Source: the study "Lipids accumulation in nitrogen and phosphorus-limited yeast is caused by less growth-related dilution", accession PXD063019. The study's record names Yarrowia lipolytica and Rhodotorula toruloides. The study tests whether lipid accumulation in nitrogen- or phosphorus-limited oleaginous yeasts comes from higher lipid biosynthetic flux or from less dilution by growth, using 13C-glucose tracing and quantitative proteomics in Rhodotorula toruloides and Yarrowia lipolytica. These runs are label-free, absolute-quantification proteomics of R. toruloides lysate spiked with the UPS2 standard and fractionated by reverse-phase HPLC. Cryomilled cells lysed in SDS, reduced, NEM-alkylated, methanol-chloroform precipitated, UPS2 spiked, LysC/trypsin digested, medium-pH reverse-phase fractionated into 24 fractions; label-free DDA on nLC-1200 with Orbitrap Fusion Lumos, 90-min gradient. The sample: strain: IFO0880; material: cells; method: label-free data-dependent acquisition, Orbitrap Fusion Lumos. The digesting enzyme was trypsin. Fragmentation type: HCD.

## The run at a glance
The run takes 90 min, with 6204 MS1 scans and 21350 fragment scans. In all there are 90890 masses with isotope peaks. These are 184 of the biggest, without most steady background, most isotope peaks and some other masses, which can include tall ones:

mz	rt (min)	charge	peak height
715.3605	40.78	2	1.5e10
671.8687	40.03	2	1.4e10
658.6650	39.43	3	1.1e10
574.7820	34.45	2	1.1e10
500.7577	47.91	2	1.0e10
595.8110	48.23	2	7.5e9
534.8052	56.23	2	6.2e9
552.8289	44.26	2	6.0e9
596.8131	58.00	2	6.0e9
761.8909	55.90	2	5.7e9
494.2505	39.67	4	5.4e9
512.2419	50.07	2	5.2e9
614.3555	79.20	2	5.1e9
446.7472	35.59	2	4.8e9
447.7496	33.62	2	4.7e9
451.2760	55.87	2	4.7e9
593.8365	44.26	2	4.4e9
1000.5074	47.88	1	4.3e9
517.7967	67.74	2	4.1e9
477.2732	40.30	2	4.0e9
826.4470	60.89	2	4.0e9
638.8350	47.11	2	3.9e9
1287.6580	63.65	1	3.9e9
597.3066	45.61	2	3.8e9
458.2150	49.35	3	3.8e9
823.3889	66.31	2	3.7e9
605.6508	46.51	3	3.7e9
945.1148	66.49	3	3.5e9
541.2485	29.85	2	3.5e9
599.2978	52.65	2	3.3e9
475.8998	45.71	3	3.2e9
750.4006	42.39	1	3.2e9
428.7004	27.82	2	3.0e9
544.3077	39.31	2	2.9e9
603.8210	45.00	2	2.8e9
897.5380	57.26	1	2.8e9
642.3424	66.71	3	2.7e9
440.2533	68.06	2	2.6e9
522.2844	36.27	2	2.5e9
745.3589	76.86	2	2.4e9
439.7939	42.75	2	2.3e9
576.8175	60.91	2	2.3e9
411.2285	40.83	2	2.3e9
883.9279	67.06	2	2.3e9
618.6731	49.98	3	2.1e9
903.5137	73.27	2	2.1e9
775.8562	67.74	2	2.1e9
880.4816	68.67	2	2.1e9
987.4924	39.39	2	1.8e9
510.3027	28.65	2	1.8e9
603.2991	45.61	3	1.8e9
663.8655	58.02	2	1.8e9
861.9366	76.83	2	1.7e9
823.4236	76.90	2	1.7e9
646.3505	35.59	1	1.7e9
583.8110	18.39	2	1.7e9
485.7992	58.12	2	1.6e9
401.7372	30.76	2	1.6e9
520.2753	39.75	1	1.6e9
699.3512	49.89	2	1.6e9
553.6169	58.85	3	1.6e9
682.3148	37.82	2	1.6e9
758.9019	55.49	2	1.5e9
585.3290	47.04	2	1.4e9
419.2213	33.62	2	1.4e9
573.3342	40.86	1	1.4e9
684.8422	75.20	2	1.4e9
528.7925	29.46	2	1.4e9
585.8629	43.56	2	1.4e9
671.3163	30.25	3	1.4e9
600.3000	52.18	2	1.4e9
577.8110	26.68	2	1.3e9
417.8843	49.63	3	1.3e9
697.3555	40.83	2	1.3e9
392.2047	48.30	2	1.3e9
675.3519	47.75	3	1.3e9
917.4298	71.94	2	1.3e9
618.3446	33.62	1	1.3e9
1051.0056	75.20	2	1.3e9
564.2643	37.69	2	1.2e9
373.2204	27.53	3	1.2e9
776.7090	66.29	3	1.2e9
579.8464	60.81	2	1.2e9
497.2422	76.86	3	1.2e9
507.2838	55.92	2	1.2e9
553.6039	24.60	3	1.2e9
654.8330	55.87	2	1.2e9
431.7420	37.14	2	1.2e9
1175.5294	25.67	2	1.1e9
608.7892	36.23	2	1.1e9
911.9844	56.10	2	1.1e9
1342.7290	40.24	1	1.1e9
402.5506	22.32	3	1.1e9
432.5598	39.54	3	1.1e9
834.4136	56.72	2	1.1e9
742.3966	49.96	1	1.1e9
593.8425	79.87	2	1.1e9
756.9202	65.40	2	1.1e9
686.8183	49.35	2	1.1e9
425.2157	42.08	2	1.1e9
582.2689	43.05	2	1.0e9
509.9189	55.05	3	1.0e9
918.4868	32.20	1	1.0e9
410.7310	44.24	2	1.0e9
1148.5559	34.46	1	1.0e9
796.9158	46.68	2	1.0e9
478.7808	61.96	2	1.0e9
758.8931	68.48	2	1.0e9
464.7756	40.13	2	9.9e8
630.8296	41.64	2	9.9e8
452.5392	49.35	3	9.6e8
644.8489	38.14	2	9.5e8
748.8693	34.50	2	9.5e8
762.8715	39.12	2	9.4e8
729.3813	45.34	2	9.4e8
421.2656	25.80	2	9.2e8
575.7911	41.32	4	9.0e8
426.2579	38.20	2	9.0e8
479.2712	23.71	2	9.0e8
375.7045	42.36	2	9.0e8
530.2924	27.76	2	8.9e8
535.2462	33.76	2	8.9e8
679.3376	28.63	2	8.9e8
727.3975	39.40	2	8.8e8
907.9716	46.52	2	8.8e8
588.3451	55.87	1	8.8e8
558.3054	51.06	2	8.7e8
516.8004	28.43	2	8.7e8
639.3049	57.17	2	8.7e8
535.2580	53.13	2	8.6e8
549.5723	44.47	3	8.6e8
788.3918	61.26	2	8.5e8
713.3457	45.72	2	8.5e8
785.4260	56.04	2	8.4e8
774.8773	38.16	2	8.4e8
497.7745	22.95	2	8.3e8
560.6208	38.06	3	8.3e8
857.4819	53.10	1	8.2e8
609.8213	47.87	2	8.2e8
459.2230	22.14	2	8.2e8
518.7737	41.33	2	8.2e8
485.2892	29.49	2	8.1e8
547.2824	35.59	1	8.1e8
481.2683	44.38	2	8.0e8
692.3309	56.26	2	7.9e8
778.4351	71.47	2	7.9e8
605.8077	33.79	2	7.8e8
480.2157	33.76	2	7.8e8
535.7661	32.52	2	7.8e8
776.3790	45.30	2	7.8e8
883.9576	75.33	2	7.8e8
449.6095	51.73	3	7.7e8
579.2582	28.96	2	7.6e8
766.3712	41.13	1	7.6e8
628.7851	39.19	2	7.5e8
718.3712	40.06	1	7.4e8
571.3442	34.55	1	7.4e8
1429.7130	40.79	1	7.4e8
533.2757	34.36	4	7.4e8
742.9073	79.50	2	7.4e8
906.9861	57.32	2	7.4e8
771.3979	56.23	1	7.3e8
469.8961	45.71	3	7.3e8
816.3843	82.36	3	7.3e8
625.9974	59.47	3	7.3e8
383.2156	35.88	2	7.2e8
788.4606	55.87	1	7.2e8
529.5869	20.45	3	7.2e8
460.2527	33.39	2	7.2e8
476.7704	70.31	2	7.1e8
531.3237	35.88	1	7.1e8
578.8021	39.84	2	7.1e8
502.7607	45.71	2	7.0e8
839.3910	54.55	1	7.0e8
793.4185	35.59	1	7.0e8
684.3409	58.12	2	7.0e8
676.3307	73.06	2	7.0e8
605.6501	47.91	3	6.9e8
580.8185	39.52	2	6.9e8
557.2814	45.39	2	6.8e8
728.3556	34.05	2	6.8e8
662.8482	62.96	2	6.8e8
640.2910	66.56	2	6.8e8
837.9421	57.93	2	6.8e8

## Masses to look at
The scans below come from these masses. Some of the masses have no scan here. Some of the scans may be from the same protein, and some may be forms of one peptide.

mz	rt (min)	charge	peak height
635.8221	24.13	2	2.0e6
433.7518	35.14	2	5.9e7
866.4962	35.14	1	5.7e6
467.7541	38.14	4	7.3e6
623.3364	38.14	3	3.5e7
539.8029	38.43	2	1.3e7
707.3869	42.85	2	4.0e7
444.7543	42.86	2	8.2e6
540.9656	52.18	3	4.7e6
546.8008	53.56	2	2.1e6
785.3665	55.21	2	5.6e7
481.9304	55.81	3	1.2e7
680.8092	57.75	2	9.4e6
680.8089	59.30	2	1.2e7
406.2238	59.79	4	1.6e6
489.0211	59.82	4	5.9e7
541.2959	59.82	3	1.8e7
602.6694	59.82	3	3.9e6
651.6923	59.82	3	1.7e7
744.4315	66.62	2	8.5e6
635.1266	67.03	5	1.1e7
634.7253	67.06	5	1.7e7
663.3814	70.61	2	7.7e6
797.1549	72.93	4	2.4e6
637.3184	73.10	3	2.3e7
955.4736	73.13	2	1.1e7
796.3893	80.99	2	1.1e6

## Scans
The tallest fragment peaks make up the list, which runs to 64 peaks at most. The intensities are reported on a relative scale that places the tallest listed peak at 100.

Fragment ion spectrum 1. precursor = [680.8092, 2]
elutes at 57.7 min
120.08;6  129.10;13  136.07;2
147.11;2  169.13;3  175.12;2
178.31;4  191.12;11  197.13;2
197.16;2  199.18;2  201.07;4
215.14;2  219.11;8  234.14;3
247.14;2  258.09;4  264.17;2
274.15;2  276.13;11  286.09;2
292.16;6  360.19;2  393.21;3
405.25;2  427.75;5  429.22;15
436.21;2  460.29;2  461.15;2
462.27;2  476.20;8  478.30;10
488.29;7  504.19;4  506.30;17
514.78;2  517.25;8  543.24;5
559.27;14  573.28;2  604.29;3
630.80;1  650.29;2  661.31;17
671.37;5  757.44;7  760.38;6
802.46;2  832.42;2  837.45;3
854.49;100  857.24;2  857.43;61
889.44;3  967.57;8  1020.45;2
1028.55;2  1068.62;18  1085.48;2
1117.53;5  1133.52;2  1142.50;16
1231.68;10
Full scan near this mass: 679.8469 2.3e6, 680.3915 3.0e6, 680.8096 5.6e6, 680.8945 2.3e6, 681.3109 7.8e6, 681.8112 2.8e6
Identified fragments: {"120.08": "immonium F", "175.12": "y1", "191.12": "a2", "219.11": "b2", "276.13": "b3", "429.22": "y8^2", "476.20": "a4", "504.19": "b4", "517.25": "y4", "543.24": "y9^2", "604.29": "y5", "661.31": "y6", "760.38": "y7", "857.43": "y8", "1085.48": "y9", "1142.50": "y10"}
Proposed peptide: AFGC[Nethylmaleimide]PVGSPMNR
Match confidence: confident, 99%
Alternatives: none in contention
Protein: BY PROTMAP: gi|472586600|gb|EMS24119.1| endothelin-converting enzyme, metalloendopeptidase [Rhodosporidium toruloides NP11] gi|647398005|emb|CDR41541.1| RHTO0S06e02828g1_1 [Rhodosporidium toruloides] (FGENESH: predicted gene_3.298, A0A0K3CFK0)
Likely also present: KYTIPPPQLFR (2+), giving b2 292.16, b3 393.21, b4 506.30, y6 757.44, y7 854.49, y8 967.57, y9 1068.62, y10 1231.68

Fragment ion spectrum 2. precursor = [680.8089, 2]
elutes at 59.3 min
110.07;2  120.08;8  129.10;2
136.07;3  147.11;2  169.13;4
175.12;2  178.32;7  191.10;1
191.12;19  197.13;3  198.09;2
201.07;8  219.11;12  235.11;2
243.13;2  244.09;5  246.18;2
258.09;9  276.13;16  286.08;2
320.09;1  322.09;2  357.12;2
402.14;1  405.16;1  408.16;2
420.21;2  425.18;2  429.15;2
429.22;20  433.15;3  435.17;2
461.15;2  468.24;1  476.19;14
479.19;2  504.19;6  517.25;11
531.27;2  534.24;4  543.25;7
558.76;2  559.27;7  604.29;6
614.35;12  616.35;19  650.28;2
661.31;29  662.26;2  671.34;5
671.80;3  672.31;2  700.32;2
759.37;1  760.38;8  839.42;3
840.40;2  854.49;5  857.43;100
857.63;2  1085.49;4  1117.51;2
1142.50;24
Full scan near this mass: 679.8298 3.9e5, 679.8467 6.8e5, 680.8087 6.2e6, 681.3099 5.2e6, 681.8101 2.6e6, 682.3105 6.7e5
Same precursor as scan 1, but 2 min later. The peaks in common include scan 1's y5, y6, y7, y8, y8^2, y9, y9^2 and y10.
Identified fragments: {"120.08": "immonium F", "169.13": "internal PV-28", "175.12": "y1", "191.12": "a2", "197.13": "internal PV", "219.11": "b2", "258.09": "internal GC[Nethylmaleimide]-28", "276.13": "b3", "286.08": "internal GC[Nethylmaleimide]", "420.21": "y8-18^2", "425.18": "internal C[Nethylmaleimide]PV", "429.22": "y8^2", "433.15": "internal FGC[Nethylmaleimide]", "476.19": "a4", "504.19": "b4", "517.25": "y4", "534.24": "y9-18^2", "543.25": "y9^2", "604.29": "y5", "661.31": "y6", "671.80": "prec-18^2", "672.31": "a6", "700.32": "b6", "760.38": "y7", "839.42": "y8-18", "840.40": "y8-17", "857.43": "y8", "1085.49": "y9", "1142.50": "y10"}
Proposed peptide: AFGC[Nethylmaleimide]PVGSPMNR
Match confidence: confident, 99%
Alternatives: none in contention
Protein: BY PROTMAP: gi|472586600|gb|EMS24119.1| endothelin-converting enzyme, metalloendopeptidase [Rhodosporidium toruloides NP11] gi|647398005|emb|CDR41541.1| RHTO0S06e02828g1_1 [Rhodosporidium toruloides] (FGENESH: predicted gene_3.298, A0A0K3CFK0)

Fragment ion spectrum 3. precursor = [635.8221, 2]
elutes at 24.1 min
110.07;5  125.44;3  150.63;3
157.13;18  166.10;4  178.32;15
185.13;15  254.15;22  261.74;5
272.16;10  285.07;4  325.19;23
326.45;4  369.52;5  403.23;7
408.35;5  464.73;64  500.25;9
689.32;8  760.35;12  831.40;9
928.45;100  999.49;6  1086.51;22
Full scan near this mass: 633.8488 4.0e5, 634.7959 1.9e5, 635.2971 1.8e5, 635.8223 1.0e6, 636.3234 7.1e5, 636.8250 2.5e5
Identified fragments: {"157.13": "a2", "185.13": "b2", "254.15": "b3-18", "272.16": "b3", "325.19": "b4-18", "403.23": "y5", "464.73": "y11^2", "500.25": "y12^2", "689.32": "y8", "760.35": "y9", "831.40": "y10", "928.45": "y11", "999.49": "y12", "1086.51": "y13"}
Proposed peptide: ALSAPAANGDGAGAK
Match confidence: confident, 99%
Alternatives: none in contention
Protein: RNA cytidine acetyltransferase (FGENESH: predicted gene_15.219, A0A0K3CQU4)

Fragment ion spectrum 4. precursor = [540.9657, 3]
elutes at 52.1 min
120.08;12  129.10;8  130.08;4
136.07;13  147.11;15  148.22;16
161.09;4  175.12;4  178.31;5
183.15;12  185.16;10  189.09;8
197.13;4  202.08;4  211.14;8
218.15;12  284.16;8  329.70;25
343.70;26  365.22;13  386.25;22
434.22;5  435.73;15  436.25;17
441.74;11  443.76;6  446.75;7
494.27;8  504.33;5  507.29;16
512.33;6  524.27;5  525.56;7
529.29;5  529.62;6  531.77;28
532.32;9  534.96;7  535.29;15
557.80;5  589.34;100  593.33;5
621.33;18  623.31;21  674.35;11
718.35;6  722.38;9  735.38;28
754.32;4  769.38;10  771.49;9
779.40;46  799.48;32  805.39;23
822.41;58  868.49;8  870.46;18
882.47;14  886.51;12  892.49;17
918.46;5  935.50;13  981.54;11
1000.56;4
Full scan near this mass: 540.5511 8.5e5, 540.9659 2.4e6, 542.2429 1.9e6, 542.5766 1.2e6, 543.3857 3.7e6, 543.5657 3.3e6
Identified fragments: {"120.08": "immonium F", "129.10": "y1-18", "130.08": "y1-17", "136.07": "immonium Y", "147.11": "y1", "183.15": "internal PL-28", "202.08": "internal SN", "211.14": "internal PL", "218.15": "y2", "343.70": "b6^2", "365.22": "y3", "436.25": "y4", "443.76": "b8^2", "504.33": "a4", "507.29": "y5", "532.32": "b4", "534.96": "prec-18^3", "535.29": "prec-17^3", "557.80": "b10^2", "589.34": "b5", "593.33": "b11^2", "621.33": "y6", "718.35": "y7-17", "735.38": "y7", "771.49": "a7", "799.48": "b7", "805.39": "y8-17", "822.41": "y8", "886.51": "b8", "918.46": "y9-17", "935.50": "y9", "1000.56": "b9"}
Proposed peptide: YRVIGPLSNNAAFAK
Match confidence: confident, 99%
Alternatives: none in contention
Protein: BY PROTMAP: gi|472586600|gb|EMS24119.1| endothelin-converting enzyme, metalloendopeptidase [Rhodosporidium toruloides NP11] gi|647398005|emb|CDR41541.1| RHTO0S06e02828g1_1 [Rhodosporidium toruloides] (FGENESH: predicted gene_3.298, A0A0K3CFK0)

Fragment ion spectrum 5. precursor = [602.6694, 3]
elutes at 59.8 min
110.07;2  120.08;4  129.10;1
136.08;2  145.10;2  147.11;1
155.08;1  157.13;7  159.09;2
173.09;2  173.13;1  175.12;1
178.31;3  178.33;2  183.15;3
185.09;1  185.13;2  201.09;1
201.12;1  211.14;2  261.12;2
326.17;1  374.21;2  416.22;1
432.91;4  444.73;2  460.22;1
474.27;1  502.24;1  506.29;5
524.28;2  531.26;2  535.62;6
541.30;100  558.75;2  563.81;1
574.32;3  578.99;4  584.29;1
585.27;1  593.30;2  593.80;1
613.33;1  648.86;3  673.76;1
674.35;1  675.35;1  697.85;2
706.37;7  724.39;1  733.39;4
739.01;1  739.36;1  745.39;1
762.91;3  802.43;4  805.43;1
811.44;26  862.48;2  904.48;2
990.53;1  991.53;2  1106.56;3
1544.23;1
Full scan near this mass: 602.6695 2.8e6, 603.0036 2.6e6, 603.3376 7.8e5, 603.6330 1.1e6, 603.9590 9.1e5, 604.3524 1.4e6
Identified fragments: {"157.13": "a2", "175.12": "y1", "185.13": "b2", "326.17": "internal PID", "506.29": "y9^2", "541.30": "y15^3", "563.81": "y10^2", "578.99": "y16^3", "613.33": "y11^2", "648.86": "y12^2", "697.85": "y13-17^2", "706.37": "y13^2", "762.91": "y14^2", "802.43": "y15-18^2", "811.44": "y15^2"}
Proposed peptide: ALPIDAVDTTRPRPAGR
Match confidence: confident, 99%
Alternatives: none in contention
Protein: fructose-2,6-bisphosphate 2-phosphatase (AAT19DRAFT_15195, A0A2T0A6I4)

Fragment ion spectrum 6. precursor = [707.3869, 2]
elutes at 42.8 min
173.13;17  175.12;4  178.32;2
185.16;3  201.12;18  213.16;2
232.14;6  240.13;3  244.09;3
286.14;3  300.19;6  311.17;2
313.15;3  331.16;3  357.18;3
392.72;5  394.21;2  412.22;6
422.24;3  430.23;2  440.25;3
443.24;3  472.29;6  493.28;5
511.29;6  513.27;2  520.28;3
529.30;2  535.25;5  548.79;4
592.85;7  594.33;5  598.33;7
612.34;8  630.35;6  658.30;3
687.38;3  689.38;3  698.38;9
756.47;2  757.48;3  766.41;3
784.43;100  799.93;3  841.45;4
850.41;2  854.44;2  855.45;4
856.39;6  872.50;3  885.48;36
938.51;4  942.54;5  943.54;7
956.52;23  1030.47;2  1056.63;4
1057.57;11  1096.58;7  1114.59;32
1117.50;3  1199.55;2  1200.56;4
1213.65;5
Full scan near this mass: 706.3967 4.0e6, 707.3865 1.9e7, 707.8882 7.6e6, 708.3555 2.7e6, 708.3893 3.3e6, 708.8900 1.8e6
Identified fragments: {"173.13": "a2", "175.12": "y1", "185.16": "internal LV-28", "201.12": "b2", "213.16": "internal LV", "300.19": "b3", "313.15": "internal TPGG", "331.16": "internal GTAT", "357.18": "internal GTPT", "392.72": "y8^2", "440.25": "b5-18", "443.24": "y9^2", "472.29": "y4", "511.29": "b6-18", "520.28": "y11-18^2", "529.30": "b6", "548.79": "y12-18^2", "598.33": "y13-18^2", "612.34": "b7-18", "630.35": "b7", "687.38": "y7", "698.38": "prec-18^2", "766.41": "b9-18", "784.43": "b9", "841.45": "b10", "885.48": "y9", "938.51": "y10-18", "956.52": "y10", "1057.57": "y11", "1096.58": "y12-18", "1114.59": "y12", "1213.65": "y13"}
Proposed peptide: SLVGTATPGGTPTVR
Match confidence: confident, 99%
Alternatives: none in contention
Protein: fructose-2,6-bisphosphate 2-phosphatase (AAT19DRAFT_15195, A0A2T0A6I4)

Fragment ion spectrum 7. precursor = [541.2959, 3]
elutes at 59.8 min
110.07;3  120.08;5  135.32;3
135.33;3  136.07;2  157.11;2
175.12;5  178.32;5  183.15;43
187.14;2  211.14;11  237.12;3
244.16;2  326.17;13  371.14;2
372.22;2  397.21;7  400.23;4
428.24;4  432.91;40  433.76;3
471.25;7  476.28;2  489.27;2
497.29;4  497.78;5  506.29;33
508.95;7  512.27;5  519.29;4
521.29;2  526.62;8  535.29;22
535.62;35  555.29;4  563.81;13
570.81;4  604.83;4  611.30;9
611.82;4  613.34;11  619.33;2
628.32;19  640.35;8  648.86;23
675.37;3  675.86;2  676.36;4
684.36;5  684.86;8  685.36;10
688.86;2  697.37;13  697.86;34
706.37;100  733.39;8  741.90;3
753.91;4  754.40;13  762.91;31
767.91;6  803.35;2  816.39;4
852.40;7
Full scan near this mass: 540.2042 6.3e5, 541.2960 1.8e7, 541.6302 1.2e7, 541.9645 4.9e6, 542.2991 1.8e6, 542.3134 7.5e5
Relative to scan 5, the neutral mass is about 184.12 Da lighter. The two peak together, so the shorter may have broken off the longer in the ion source. Shared peaks include scan 5's y1, y9^2, y10^2, y11^2, y12^2, y13^2 and y14^2.
Identified fragments: {"157.11": "y1-18", "175.12": "y1", "183.15": "a2", "211.14": "b2", "326.17": "b3", "397.21": "b4", "400.23": "y4", "432.91": "y12^3", "471.25": "y13^3", "497.29": "y9-18^2", "497.78": "y9-17^2", "506.29": "y9^2", "508.95": "y14^3", "535.29": "prec-18^3", "535.62": "prec-17^3", "555.29": "y10-17^2", "563.81": "y10^2", "604.83": "y11-17^2", "611.30": "b6", "611.82": "b11^2", "613.34": "y11^2", "640.35": "y12-17^2", "648.86": "y12^2", "697.37": "y13-18^2", "697.86": "y13-17^2", "706.37": "y13^2", "753.91": "y14-18^2", "754.40": "y14-17^2", "762.91": "y14^2"}
Proposed peptide: PIDAVDTTRPRPAGR
Match confidence: confident, 99%
Alternatives: none in contention
Protein: fructose-2,6-bisphosphate 2-phosphatase (AAT19DRAFT_15195, A0A2T0A6I4)

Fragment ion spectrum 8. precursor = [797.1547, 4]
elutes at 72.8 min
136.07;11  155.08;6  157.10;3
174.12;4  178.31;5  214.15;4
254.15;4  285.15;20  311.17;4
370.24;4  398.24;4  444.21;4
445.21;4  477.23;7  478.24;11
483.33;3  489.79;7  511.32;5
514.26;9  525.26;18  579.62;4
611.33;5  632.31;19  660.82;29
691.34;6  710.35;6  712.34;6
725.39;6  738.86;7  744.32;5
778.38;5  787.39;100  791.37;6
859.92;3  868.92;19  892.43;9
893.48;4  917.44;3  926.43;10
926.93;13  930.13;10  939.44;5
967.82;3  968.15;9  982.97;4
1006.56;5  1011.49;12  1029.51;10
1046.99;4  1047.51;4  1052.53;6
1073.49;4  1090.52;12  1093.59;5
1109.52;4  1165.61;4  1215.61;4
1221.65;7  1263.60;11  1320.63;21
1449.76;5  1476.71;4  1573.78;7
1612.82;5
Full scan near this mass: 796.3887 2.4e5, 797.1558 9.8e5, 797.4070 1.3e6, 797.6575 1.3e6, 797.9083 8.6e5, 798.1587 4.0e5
Identified fragments: {"136.07": "immonium Y", "155.08": "internal PG", "157.10": "b2", "254.15": "internal PGV", "285.15": "b3", "311.17": "internal PGVG", "370.24": "a4", "398.24": "b4", "483.33": "a5", "511.32": "b5", "514.26": "y4", "525.26": "y14^3", "579.62": "y15^3", "611.33": "b13^2", "632.31": "y10^2", "660.82": "y11^2", "710.35": "y12^2", "725.39": "b15^2", "738.86": "y13^2", "778.38": "y14-18^2", "787.39": "y14^2", "859.92": "y15-18^2", "868.92": "y15^2", "892.43": "y25^3", "893.48": "b9", "917.44": "y16-18^2", "926.43": "y16^2", "926.93": "y16^2 iso1", "930.13": "y26^3", "967.82": "y27^3", "968.15": "y27^3 iso1", "982.97": "y17^2", "1006.56": "b10", "1011.49": "y18^2", "1029.51": "y29^3", "1046.99": "y19^2", "1090.52": "y20^2", "1093.59": "b11", "1221.65": "b13", "1263.60": "y10", "1320.63": "y11", "1449.76": "b15", "1476.71": "y13", "1573.78": "y14", "1612.82": "b16"}
Proposed peptide: VGQILGTHSISAGLDYPGVGPEHAW[Oxidation]LHETK
Match confidence: tentative, 40%
Alternatives: VGQILGTHSISAGLDYPGVGPEH[Oxidation]AWLHETK (doubtful, 25%); anything else (doubtful, 35%)
Positional isomers that this scan does not fully resolve.
Protein: Tryptophan synthase (FGENESH: predicted gene_1.799, A0A0K3C7V9), if the peptide is right

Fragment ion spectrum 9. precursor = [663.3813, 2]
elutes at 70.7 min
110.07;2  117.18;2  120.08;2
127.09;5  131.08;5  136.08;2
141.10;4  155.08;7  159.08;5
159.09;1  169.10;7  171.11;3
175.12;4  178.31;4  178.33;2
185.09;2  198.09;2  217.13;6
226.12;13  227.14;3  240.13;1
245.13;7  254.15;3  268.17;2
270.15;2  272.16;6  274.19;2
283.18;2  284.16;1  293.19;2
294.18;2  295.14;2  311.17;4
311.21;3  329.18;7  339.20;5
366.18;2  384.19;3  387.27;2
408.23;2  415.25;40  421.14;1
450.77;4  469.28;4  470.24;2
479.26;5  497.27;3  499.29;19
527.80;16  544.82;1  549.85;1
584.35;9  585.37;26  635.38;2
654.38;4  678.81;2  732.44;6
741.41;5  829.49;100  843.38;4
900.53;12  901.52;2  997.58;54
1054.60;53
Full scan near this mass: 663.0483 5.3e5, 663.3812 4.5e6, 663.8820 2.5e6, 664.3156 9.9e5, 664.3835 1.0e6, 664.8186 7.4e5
Identified fragments: {"120.08": "immonium F", "127.09": "internal GP-28", "131.08": "a2", "141.10": "internal PA-28", "155.08": "internal GP", "159.08": "b2", "169.10": "internal PA", "171.11": "internal IG", "175.12": "y1", "217.13": "internal PF-28", "226.12": "internal GPA", "245.13": "internal PF", "254.15": "b3-18", "268.17": "internal IGP", "272.16": "b3", "274.19": "y2", "311.17": "b4-18", "329.18": "b4", "339.20": "internal AIGP", "387.27": "y3", "408.23": "b5-18", "415.25": "y7^2", "450.77": "y8^2", "469.28": "a6", "479.26": "b6-18", "497.27": "b6", "499.29": "y9^2", "527.80": "y10^2", "584.35": "y11^2", "585.37": "y5", "654.38": "prec-18^2", "732.44": "y6", "829.49": "y7", "900.53": "y8", "997.58": "y9", "1054.60": "y10"}
Proposed peptide: SAIGPAPFPTIVR
Match confidence: confident, 99%
Alternatives: none in contention
Protein: Tryptophan synthase (FGENESH: predicted gene_1.799, A0A0K3C7V9)

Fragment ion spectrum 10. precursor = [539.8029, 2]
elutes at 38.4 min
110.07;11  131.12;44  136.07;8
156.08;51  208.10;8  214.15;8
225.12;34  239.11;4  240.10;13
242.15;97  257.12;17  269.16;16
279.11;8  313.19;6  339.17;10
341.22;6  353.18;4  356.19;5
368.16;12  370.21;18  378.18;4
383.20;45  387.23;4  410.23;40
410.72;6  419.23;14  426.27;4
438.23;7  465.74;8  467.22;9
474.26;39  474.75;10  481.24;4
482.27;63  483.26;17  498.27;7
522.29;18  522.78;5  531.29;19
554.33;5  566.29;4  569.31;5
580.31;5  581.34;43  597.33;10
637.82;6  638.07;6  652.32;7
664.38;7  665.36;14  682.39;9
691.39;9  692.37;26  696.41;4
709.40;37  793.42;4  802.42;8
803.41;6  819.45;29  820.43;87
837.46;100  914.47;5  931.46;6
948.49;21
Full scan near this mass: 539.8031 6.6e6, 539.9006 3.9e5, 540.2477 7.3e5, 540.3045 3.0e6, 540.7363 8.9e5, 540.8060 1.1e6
Identified fragments: {"110.07": "immonium H", "156.08": "y1", "214.15": "a2", "225.12": "b2-17", "242.15": "b2", "257.12": "internal QQ", "269.16": "y2", "313.19": "internal VVN", "353.18": "b3-17", "356.19": "internal QQV", "370.21": "b3", "383.20": "y3", "410.72": "y7-17^2", "419.23": "y7^2", "426.27": "internal VVNL", "474.75": "y8-17^2", "481.24": "b4-17", "482.27": "y4", "483.26": "y8^2", "498.27": "b4", "531.29": "prec-17^2", "580.31": "b5-17", "581.34": "y5", "597.33": "b5", "692.37": "y6-17", "696.41": "b6", "709.40": "y6", "793.42": "b7-17", "820.43": "y7-17", "837.46": "y7", "948.49": "y8-17"}
Proposed peptide: LQQQVVNLH
Match confidence: confident, 99%
Alternatives: none in contention
Protein: RNA cytidine acetyltransferase (FGENESH: predicted gene_15.219, A0A0K3CQU4)

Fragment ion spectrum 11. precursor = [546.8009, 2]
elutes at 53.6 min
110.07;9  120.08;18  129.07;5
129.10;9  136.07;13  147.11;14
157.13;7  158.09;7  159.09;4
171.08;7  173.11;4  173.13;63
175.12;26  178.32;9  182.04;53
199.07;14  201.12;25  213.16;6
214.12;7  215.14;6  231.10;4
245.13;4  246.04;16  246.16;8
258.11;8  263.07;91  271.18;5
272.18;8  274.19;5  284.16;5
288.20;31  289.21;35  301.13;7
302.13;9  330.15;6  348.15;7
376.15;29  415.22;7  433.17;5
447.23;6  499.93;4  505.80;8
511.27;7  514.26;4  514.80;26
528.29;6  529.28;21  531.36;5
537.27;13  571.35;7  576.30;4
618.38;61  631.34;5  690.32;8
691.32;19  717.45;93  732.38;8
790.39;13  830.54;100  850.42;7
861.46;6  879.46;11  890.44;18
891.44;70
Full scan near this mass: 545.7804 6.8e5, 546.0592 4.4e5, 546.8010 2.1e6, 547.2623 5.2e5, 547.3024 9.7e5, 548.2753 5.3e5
Identified fragments: {"129.10": "y1-18", "147.11": "y1", "199.07": "b2-64", "263.07": "b2", "348.15": "a3", "376.15": "b3", "447.23": "internal M[Oxidation]IVS", "514.80": "prec-64^2", "531.36": "y5", "618.38": "y6", "717.45": "y7", "830.54": "y8"}
Proposed peptide: DM[Oxidation]IVSTGLIK
Match confidence: confident, 98%
Alternatives: none in contention
Protein: RHTO0S18e03290g1_1 (RHTO0S_18e03290g, A0A061BNH6)

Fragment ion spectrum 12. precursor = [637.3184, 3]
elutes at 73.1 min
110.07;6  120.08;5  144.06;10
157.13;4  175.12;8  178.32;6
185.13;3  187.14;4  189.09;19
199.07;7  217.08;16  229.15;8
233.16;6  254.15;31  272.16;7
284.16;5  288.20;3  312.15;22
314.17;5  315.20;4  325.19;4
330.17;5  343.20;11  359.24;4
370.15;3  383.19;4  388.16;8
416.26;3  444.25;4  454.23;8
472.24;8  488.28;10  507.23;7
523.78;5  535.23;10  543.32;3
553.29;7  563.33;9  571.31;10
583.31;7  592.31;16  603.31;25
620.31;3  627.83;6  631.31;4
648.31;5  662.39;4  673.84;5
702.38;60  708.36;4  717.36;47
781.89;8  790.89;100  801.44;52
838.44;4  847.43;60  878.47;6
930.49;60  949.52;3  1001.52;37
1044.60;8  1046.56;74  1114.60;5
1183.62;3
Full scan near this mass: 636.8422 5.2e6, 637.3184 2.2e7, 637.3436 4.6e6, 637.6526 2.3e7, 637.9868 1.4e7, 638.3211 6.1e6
Identified fragments: {"110.07": "immonium H", "120.08": "immonium F", "175.12": "y1", "189.09": "a2", "199.07": "b2-18", "217.08": "b2", "312.15": "b3-18", "330.17": "b3", "370.15": "internal SYH-18", "388.16": "internal SYH", "416.26": "y3", "523.78": "y9^2", "535.23": "internal FSYH", "563.33": "y4", "583.31": "y10-18^2", "592.31": "y10^2", "631.31": "prec-18^3", "662.39": "y5", "673.84": "y11^2", "708.36": "y12-18^2", "717.36": "y12^2", "781.89": "y13-18^2", "790.89": "y13^2", "838.44": "y14-18^2", "847.43": "y14^2", "878.47": "y7", "949.52": "y8", "1046.56": "y9", "1183.62": "y10"}
Proposed peptide: DTLFSYHPASEVFLQR
Match confidence: confident, 99%
Alternatives: none in contention
Protein: RNA cytidine acetyltransferase (FGENESH: predicted gene_15.219, A0A0K3CQU4)
Likely also present: GTLAEVVDEAIR (2+), giving b3 272.16, y2 288.20, b4 343.20, y3 359.24, b5 472.24, y4 488.28, b6 571.31, y5 603.31, y6 702.38, y7 801.44, y8 930.49, y9 1001.52, y10 1114.60

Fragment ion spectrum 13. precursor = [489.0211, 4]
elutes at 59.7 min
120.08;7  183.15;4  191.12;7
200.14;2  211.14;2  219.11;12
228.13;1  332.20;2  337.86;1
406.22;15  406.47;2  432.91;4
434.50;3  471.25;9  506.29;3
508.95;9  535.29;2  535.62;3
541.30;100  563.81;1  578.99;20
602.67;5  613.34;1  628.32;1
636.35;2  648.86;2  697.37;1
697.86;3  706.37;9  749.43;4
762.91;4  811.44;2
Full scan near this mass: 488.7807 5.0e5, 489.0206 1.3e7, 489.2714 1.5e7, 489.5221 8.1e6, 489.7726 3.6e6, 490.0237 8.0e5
Relative to scan 5, the neutral mass is about 147.07 Da heavier. The two peak together, so the shorter may have broken off the longer in the ion source. The peaks in common include scan 5's y10^2, y11^2, y12^2, y13^2, y14^2, y15^2, y15^3 and y16^3. Shifted by that mass: that scan's b2 to 332.20 (b3 here).
Identified fragments: {"120.08": "immonium F", "183.15": "internal LP-28", "191.12": "a2", "211.14": "internal LP", "219.11": "b2", "332.20": "b3", "337.86": "y9^3", "406.22": "y15^4", "406.47": "y15^4 iso1", "432.91": "y12^3", "434.50": "y16^4", "471.25": "y13^3", "506.29": "y9^2", "508.95": "y14^3", "541.30": "y15^3", "563.81": "y10^2", "578.99": "y16^3", "602.67": "y17^3", "613.34": "y11^2", "648.86": "y12^2", "697.37": "y13-18^2", "697.86": "y13-17^2", "706.37": "y13^2", "762.91": "y14^2", "811.44": "y15^2"}
Proposed peptide: FALPIDAVDTTRPRPAGR
Match confidence: confident, 99%
Alternatives: none in contention
Protein: fructose-2,6-bisphosphate 2-phosphatase (AAT19DRAFT_15195, A0A2T0A6I4)

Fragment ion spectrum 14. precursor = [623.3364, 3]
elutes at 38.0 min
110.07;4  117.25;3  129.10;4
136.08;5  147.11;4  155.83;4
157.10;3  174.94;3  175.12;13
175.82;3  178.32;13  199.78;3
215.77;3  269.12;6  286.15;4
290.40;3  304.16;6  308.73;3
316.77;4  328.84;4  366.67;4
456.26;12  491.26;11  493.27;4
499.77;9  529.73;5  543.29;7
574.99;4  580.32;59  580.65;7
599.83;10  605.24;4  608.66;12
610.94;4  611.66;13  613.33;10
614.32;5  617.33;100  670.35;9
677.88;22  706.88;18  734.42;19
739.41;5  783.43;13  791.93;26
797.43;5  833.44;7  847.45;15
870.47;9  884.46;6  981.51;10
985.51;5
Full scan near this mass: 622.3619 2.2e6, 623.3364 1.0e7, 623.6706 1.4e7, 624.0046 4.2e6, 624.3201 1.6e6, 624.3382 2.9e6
Identified fragments: {"129.10": "internal GV-28", "157.10": "internal GV", "175.12": "y1", "269.12": "b2-17", "286.15": "b2", "456.26": "y4", "491.26": "y9-17^2", "499.77": "y9^2", "543.29": "y10^2", "580.32": "y16^3", "599.83": "y11^2", "617.33": "prec-18^3", "670.35": "b6", "677.88": "y13^2", "706.88": "b13^2", "734.42": "y14^2", "783.43": "b7", "791.93": "y15^2", "797.43": "y7-17", "847.45": "b16^2", "870.47": "b8", "884.46": "y8-17", "981.51": "y9-17"}
Proposed peptide: ERDLGVLSPSTTRPPSR
Match confidence: confident, 99%
Alternatives: none in contention
Protein: fructose-2,6-bisphosphate 2-phosphatase (AAT19DRAFT_15195, A0A2T0A6I4)

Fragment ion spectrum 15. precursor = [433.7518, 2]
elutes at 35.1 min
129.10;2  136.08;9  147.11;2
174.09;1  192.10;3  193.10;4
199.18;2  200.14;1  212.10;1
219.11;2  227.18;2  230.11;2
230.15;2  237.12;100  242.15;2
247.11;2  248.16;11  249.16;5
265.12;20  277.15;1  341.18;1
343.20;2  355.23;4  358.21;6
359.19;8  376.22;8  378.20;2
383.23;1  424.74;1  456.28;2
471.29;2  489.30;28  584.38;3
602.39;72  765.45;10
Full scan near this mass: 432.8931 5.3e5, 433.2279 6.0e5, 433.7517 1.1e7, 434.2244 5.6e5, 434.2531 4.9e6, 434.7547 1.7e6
Identified fragments: {"129.10": "y1-18", "136.08": "immonium Y", "147.11": "y1", "199.18": "internal IL-28", "212.10": "internal QT-18", "227.18": "internal IL", "230.11": "internal QT", "230.15": "y2-18", "237.12": "a2", "242.15": "internal LQ", "247.11": "b2-18", "248.16": "y2", "249.16": "internal YI-28", "265.12": "b2", "277.15": "internal YI", "343.20": "internal LQT", "355.23": "internal ILQ", "358.21": "y3-18", "359.19": "y3-17", "376.22": "y3", "378.20": "b3", "383.23": "y6^2", "424.74": "prec-18^2", "456.28": "internal ILQT", "471.29": "y4-18", "489.30": "y4", "584.38": "y5-18", "602.39": "y5", "765.45": "y6"}
Proposed peptide: TYILQTK
Match confidence: confident, 99%
Alternatives: none in contention
Protein: Tryptophan synthase (FGENESH: predicted gene_1.799, A0A0K3C7V9)

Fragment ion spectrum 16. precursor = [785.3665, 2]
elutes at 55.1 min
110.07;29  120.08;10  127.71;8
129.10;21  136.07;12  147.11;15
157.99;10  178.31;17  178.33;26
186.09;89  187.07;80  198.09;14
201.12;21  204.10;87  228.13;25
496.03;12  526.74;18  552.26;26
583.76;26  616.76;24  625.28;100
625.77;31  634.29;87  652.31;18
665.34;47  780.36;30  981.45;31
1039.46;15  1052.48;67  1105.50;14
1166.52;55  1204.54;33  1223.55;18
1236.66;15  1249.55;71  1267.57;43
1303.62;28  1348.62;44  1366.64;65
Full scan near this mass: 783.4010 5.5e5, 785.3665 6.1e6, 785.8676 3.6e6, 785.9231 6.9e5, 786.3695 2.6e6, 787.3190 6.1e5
Identified fragments: {"110.07": "immonium H", "186.09": "y2-18", "187.07": "y2-17", "201.12": "a2", "204.10": "y2", "228.13": "internal VQ", "526.74": "b9^2", "552.26": "b4", "583.76": "b10^2", "625.28": "b11-18^2", "625.77": "b11-17^2", "634.29": "b11^2", "665.34": "b5", "780.36": "b6", "981.45": "b8", "1052.48": "b9", "1166.52": "b10", "1249.55": "b11-18", "1267.57": "b11", "1348.62": "b12-18", "1366.64": "b12"}
Proposed peptide: LDWHIDSNANTVQG
Match confidence: confident, 99%
Alternatives: none in contention
Protein: Tryptophan synthase (FGENESH: predicted gene_1.799, A0A0K3C7V9)

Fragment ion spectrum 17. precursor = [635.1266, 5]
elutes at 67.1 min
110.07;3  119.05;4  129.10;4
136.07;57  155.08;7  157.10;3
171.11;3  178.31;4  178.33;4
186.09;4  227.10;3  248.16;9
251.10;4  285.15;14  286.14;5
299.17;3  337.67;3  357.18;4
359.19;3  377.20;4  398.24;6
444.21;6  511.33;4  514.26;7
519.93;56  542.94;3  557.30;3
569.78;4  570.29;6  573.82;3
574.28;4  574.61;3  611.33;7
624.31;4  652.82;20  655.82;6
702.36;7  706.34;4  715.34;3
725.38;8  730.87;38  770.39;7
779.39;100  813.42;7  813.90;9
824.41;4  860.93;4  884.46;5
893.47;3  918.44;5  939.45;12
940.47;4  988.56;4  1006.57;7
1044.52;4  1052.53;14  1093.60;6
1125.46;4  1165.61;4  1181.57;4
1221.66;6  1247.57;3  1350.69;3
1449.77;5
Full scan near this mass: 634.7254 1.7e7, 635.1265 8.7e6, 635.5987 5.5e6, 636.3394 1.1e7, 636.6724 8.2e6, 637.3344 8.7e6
Identified fragments: {"110.07": "immonium H", "129.10": "a2", "136.07": "immonium Y", "155.08": "internal PG", "157.10": "b2", "171.11": "internal LG", "186.09": "internal GQ", "227.10": "internal PE", "248.16": "y2", "285.15": "b3", "286.14": "internal GLD", "299.17": "internal GQI", "357.18": "internal AGLD", "359.19": "y3-18", "377.20": "y3", "398.24": "b4", "511.33": "b5", "514.26": "y4", "519.93": "y14^3", "573.82": "b12-18^2", "574.28": "y15^3", "611.33": "b13^2", "624.31": "y10^2", "652.82": "y11^2", "702.36": "y12^2", "725.38": "b15^2", "730.87": "y13^2", "770.39": "y14-18^2", "779.39": "y14^2", "813.42": "y6", "860.93": "y15^2", "884.46": "y7", "893.47": "b9", "918.44": "y16^2", "988.56": "b10-18", "1006.57": "b10", "1093.60": "b11", "1221.66": "b13", "1449.77": "b15"}
Proposed peptide: VGQILGTHSISAGLDYPGVGPEHAWLHETK as its M+2 isotope
Match confidence: tentative, 50%
Alternatives: VGQIIGTHSISAGLDYPGVGPEHAWLHETK as its M+2 isotope (tentative, 50%)
Leucine and isoleucine cannot be told apart here.
Protein: Tryptophan synthase (FGENESH: predicted gene_1.799, A0A0K3C7V9)

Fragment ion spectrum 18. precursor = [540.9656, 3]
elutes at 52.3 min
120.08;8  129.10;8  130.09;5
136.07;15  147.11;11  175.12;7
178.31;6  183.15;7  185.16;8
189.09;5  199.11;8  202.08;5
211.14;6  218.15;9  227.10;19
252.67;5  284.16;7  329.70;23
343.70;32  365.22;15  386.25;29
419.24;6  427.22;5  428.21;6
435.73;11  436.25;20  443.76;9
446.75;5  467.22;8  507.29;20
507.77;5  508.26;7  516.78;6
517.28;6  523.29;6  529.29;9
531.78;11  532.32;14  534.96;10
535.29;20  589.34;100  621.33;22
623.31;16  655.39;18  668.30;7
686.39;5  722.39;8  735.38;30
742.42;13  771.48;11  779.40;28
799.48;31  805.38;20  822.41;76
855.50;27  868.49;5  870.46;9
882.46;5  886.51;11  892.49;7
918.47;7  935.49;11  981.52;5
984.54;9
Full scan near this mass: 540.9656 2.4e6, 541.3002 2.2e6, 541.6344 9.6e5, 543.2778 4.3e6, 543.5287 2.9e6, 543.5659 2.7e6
The same precursor as scan 4 and at about the same time. The peaks in common include that scan's y2, y3, y4, y5, y6, y7, y8 and y9.
Identified fragments: {"120.08": "immonium F", "129.10": "y1-18", "130.09": "y1-17", "136.07": "immonium Y", "147.11": "y1", "183.15": "internal PL-28", "202.08": "internal SN", "211.14": "internal PL", "218.15": "y2", "343.70": "b6^2", "365.22": "y3", "419.24": "b3", "436.25": "y4", "443.76": "b8^2", "507.29": "y5", "507.77": "y10-18^2", "508.26": "y10-17^2", "516.78": "y10^2", "517.28": "y10^2 iso1", "532.32": "b4", "534.96": "prec-18^3", "535.29": "prec-17^3", "589.34": "b5", "621.33": "y6", "686.39": "b6", "735.38": "y7", "771.48": "a7", "799.48": "b7", "805.38": "y8-17", "822.41": "y8", "886.51": "b8", "918.47": "y9-17", "935.49": "y9"}
Proposed peptide: YRVIGPLSNNAAFAK
Match confidence: confident, 99%
Alternatives: none in contention
Protein: BY PROTMAP: gi|472586600|gb|EMS24119.1| endothelin-converting enzyme, metalloendopeptidase [Rhodosporidium toruloides NP11] gi|647398005|emb|CDR41541.1| RHTO0S06e02828g1_1 [Rhodosporidium toruloides] (FGENESH: predicted gene_3.298, A0A0K3CFK0)

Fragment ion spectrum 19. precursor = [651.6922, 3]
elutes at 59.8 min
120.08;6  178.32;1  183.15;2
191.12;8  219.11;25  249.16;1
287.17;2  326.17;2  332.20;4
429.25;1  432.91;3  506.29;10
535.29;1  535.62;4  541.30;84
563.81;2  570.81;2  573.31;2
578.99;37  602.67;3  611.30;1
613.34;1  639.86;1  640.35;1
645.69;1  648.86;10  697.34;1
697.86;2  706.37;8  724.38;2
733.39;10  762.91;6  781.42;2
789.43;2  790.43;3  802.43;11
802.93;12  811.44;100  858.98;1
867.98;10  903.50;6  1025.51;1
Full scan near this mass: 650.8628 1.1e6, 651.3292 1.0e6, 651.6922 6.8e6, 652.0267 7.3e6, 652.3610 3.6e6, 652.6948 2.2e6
Same neutral mass as scan 13, in a different charge state and at about the same time. The peaks in common include scan 13's y11^2, y12^2, y13^2, y14^2, y15^2, y15^3, y16^3 and y17^3.
Identified fragments: {"120.08": "immonium F", "191.12": "a2", "219.11": "b2", "326.17": "internal PID", "332.20": "b3", "429.25": "b4", "506.29": "y9^2", "541.30": "y15^3", "563.81": "y10^2", "578.99": "y16^3", "602.67": "y17^3", "611.30": "internal PIDAVD", "613.34": "y11^2", "639.86": "y12-18^2", "640.35": "y12-17^2", "645.69": "prec-18^3", "648.86": "y12^2", "697.86": "y13-17^2", "706.37": "y13^2", "762.91": "y14^2", "802.43": "y15-18^2", "802.93": "y15-17^2", "811.44": "y15^2", "858.98": "y16-18^2", "867.98": "y16^2", "903.50": "y17^2"}
Proposed peptide: FALPIDAVDTTRPRPAGR
Match confidence: confident, 99%
Alternatives: none in contention
Protein: fructose-2,6-bisphosphate 2-phosphatase (AAT19DRAFT_15195, A0A2T0A6I4)

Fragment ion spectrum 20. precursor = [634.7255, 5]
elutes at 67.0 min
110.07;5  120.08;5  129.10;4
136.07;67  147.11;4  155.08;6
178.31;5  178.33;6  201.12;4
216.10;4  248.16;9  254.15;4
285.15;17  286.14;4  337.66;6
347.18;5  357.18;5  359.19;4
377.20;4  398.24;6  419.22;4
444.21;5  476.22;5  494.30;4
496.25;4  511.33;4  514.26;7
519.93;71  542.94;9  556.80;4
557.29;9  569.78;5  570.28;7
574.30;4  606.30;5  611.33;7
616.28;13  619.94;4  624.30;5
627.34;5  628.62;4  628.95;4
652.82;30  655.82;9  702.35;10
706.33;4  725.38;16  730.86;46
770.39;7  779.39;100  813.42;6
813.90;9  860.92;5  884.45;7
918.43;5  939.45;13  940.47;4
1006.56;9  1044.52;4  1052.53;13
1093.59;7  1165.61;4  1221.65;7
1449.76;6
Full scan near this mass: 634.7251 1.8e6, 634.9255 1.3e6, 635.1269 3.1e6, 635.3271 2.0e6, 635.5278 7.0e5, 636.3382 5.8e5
Identified fragments: {"110.07": "immonium H", "129.10": "a2", "136.07": "immonium Y", "147.11": "y1", "155.08": "internal PG", "201.12": "internal SI", "216.10": "internal SAG", "248.16": "y2", "254.15": "internal PGV", "285.15": "b3", "286.14": "internal GLD", "357.18": "internal AGLD", "359.19": "y3-18", "377.20": "y3", "398.24": "b4", "494.30": "b5-17", "496.25": "y4-18", "514.26": "y4", "519.93": "y14^3", "611.33": "b13^2", "624.30": "y10^2", "627.34": "y5", "652.82": "y11^2", "702.35": "y12^2", "725.38": "b15^2", "730.86": "y13^2", "770.39": "y14-18^2", "779.39": "y14^2", "813.42": "y6", "860.92": "y15^2", "884.45": "y7", "918.43": "y16^2", "1006.56": "b10", "1093.59": "b11", "1221.65": "b13", "1449.76": "b15"}
Proposed peptide: VGQILGTHSISAGLDYPGVGPEHAWLHETK
Match confidence: tentative, 60%
Alternatives: VGQIIGTHSISAGLDYPGVGPEHAWLHETK (doubtful, 35%)
Leucine and isoleucine cannot be told apart here.
Protein: Tryptophan synthase (FGENESH: predicted gene_1.799, A0A0K3C7V9)

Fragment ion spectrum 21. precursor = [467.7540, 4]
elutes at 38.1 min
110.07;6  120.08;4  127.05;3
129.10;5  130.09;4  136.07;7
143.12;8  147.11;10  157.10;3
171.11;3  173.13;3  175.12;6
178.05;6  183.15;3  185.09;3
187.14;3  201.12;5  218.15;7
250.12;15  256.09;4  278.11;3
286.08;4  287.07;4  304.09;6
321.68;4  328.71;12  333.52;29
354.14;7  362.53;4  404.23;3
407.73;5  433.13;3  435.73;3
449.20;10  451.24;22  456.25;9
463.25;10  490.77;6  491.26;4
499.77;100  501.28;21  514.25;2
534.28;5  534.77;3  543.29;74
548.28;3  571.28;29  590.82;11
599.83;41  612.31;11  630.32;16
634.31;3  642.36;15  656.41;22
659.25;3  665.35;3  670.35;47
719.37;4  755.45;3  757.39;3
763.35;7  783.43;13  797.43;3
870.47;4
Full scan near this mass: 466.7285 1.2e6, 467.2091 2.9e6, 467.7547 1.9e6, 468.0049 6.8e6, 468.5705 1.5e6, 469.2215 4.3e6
Same neutral mass as scan 14, at another charge and at about the same time. Recurring here: scan 14's b6, b7, b8, y1, y4, y9^2, y10^2 and y11^2.
Identified fragments: {"129.10": "internal GV-28", "143.12": "internal LG-28", "157.10": "internal GV", "171.11": "internal LG", "173.13": "internal LS-28", "175.12": "y1", "185.09": "internal SP", "201.12": "internal LS", "333.52": "y9^3", "362.53": "y10^3", "407.73": "y7^2", "435.73": "b8^2", "451.24": "y8^2", "456.25": "y4", "463.25": "prec-18^4", "490.77": "y9-18^2", "491.26": "y9-17^2", "499.77": "y9^2", "534.28": "y10-18^2", "543.29": "y10^2", "571.28": "b5", "590.82": "y11-18^2", "599.83": "y11^2", "642.36": "a6", "670.35": "b6", "783.43": "b7", "797.43": "y7-17", "870.47": "b8"}
Proposed peptide: ERDLGVLSPSTTRPPSR
Match confidence: confident, 99%
Alternatives: none in contention
Protein: fructose-2,6-bisphosphate 2-phosphatase (AAT19DRAFT_15195, A0A2T0A6I4)

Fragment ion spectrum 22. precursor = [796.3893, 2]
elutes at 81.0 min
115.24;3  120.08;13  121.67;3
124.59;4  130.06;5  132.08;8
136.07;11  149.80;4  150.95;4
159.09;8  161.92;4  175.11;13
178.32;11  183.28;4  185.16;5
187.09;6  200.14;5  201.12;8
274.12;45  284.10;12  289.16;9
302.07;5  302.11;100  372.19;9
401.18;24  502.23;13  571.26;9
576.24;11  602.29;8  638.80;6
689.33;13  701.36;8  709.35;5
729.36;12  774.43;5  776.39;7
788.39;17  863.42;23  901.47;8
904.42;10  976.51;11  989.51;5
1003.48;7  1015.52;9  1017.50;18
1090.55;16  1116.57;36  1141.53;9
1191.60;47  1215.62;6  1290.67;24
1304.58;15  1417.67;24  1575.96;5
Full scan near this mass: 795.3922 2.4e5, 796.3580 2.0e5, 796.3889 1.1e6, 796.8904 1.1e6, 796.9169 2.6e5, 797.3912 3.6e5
Identified fragments: {"136.07": "immonium Y", "159.09": "immonium W", "175.11": "y2", "201.12": "internal VT", "274.12": "a2", "284.10": "b2-18", "302.11": "b2", "401.18": "b3", "502.23": "b4", "571.26": "b10^2", "701.36": "a6", "709.35": "b12^2", "729.36": "b6", "776.39": "y7", "863.42": "y8", "976.51": "y9", "1090.55": "y10", "1141.53": "b10", "1191.60": "y11", "1290.67": "y12", "1304.58": "b11", "1417.67": "b12"}
Proposed peptide: DWVTNLSSTHYLVG
Match confidence: confident, 99%
Alternatives: none in contention
Protein: Tryptophan synthase (FGENESH: predicted gene_1.799, A0A0K3C7V9)

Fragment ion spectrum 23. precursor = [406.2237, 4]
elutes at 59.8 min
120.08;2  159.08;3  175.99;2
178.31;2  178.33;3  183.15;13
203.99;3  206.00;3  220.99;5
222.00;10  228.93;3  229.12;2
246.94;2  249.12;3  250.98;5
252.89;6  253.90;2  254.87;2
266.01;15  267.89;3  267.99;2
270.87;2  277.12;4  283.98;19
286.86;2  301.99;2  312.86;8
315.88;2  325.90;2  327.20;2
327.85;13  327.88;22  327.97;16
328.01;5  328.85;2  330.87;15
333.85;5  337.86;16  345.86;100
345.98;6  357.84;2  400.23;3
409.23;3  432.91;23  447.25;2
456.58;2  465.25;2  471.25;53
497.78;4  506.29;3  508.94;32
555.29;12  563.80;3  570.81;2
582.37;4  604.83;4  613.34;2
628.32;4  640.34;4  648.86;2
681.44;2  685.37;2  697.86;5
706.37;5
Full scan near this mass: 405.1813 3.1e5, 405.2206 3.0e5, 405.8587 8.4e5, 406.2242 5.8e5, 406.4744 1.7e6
The same neutral mass as scan 7, at another charge and at about the same time. The peaks in common include scan 7's y9^2, y10^2, y11^2, y12^2, y12^3, y13^2, y13^3 and y14^3.
Identified fragments: {"183.15": "a2", "327.20": "y6^2", "337.86": "y9^3", "400.23": "y4", "409.23": "y11^3", "432.91": "y12^3", "447.25": "y8-17^2", "471.25": "y13^3", "497.78": "y9-17^2", "506.29": "y9^2", "508.94": "y14^3", "555.29": "y10-17^2", "563.80": "y10^2", "604.83": "y11-17^2", "613.34": "y11^2", "640.34": "y12-17^2", "648.86": "y12^2", "697.86": "y13-17^2", "706.37": "y13^2"}
Proposed peptide: PIDAVDTTRPRPAGR
Match confidence: confident, 99%
Alternatives: none in contention
Protein: fructose-2,6-bisphosphate 2-phosphatase (AAT19DRAFT_15195, A0A2T0A6I4)

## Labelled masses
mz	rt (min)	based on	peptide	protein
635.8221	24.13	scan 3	ALSAPAANGDGAGAK	RNA cytidine acetyltransferase (A0A0K3CQU4)
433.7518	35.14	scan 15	TYILQTK	Tryptophan synthase (A0A0K3C7V9)
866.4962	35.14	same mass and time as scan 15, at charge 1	TYILQTK	Tryptophan synthase (A0A0K3C7V9)
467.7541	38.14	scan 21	ERDLGVLSPSTTRPPSR	fructose-2,6-bisphosphate 2-phosphatase (A0A2T0A6I4)
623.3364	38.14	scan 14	ERDLGVLSPSTTRPPSR	fructose-2,6-bisphosphate 2-phosphatase (A0A2T0A6I4)
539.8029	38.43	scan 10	LQQQVVNLH	RNA cytidine acetyltransferase (A0A0K3CQU4)
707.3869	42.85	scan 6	SLVGTATPGGTPTVR	fructose-2,6-bisphosphate 2-phosphatase (A0A2T0A6I4)
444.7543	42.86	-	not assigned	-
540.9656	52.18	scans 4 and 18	YRVIGPLSNNAAFAK	BY PROTMAP: gi|472586600|gb|EMS24119.1| endothelin-converting enzyme, metalloendopeptidase [Rhodosporidium toruloides NP11] gi|647398005|emb|CDR41541.1| RHTO0S06e02828g1_1 [Rhodosporidium toruloides] (A0A0K3CFK0)
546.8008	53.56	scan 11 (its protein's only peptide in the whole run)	DM[Oxidation]IVSTGLIK	RHTO0S18e03290g1_1 (A0A061BNH6) (rests on one peptide)
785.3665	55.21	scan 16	LDWHIDSNANTVQG	Tryptophan synthase (A0A0K3C7V9)
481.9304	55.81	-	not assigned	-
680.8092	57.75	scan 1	AFGC[Nethylmaleimide]PVGSPMNR	BY PROTMAP: gi|472586600|gb|EMS24119.1| endothelin-converting enzyme, metalloendopeptidase [Rhodosporidium toruloides NP11] gi|647398005|emb|CDR41541.1| RHTO0S06e02828g1_1 [Rhodosporidium toruloides] (A0A0K3CFK0)
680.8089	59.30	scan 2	AFGC[Nethylmaleimide]PVGSPMNR	BY PROTMAP: gi|472586600|gb|EMS24119.1| endothelin-converting enzyme, metalloendopeptidase [Rhodosporidium toruloides NP11] gi|647398005|emb|CDR41541.1| RHTO0S06e02828g1_1 [Rhodosporidium toruloides] (A0A0K3CFK0)
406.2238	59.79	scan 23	PIDAVDTTRPRPAGR	fructose-2,6-bisphosphate 2-phosphatase (A0A2T0A6I4)
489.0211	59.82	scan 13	FALPIDAVDTTRPRPAGR	fructose-2,6-bisphosphate 2-phosphatase (A0A2T0A6I4)
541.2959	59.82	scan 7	PIDAVDTTRPRPAGR	fructose-2,6-bisphosphate 2-phosphatase (A0A2T0A6I4)
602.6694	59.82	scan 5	ALPIDAVDTTRPRPAGR	fructose-2,6-bisphosphate 2-phosphatase (A0A2T0A6I4)
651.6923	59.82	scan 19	FALPIDAVDTTRPRPAGR	fructose-2,6-bisphosphate 2-phosphatase (A0A2T0A6I4)
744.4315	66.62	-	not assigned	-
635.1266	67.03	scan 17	VGQILGTHSISAGLDYPGVGPEHAWLHETK as its M+2 isotope (I or L uncertain)	Tryptophan synthase (A0A0K3C7V9)
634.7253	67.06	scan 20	VGQILGTHSISAGLDYPGVGPEHAWLHETK (I or L uncertain)	Tryptophan synthase (A0A0K3C7V9)
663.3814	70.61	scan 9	SAIGPAPFPTIVR	Tryptophan synthase (A0A0K3C7V9)
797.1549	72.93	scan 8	VGQILGTHSISAGLDYPGVGPEHAW[Oxidation]LHETK (only a guess)	Tryptophan synthase (A0A0K3C7V9), if the peptide is right
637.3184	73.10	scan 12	DTLFSYHPASEVFLQR	RNA cytidine acetyltransferase (A0A0K3CQU4)
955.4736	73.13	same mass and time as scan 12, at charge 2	DTLFSYHPASEVFLQR	RNA cytidine acetyltransferase (A0A0K3CQU4)
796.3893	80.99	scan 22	DWVTNLSSTHYLVG	Tryptophan synthase (A0A0K3C7V9)

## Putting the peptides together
- Scans 1, 2, 4 and 18: 2 peptides of BY PROTMAP: gi|472586600|gb|EMS24119.1| endothelin-converting enzyme, metalloendopeptidase [Rhodosporidium toruloides NP11] gi|647398005|emb|CDR41541.1| RHTO0S06e02828g1_1 [Rhodosporidium toruloides] (FGENESH: predicted gene_3.298, A0A0K3CFK0). These scans cover residues 844-870 of its 879 residues.
- Scans 3, 10 and 12: 3 peptides of RNA cytidine acetyltransferase (FGENESH: predicted gene_15.219, A0A0K3CQU4). These scans cover residues 42-50, 470-484 and 554-569 of its 1103 residues.
- Scans 5, 6, 7, 13, 14, 19, 21 and 23: 5 peptides of fructose-2,6-bisphosphate 2-phosphatase (AAT19DRAFT_15195, A0A2T0A6I4). These scans cover residues 169-183, 620-637 and 644-660 of its 670 residues.
- Scans 9, 15, 16, 17, 20 and 22: 5 peptides of Tryptophan synthase (FGENESH: predicted gene_1.799, A0A0K3C7V9). These scans cover residues 469-495, 577-613 and 691-704 of its 704 residues. Scan 8 may belong here too.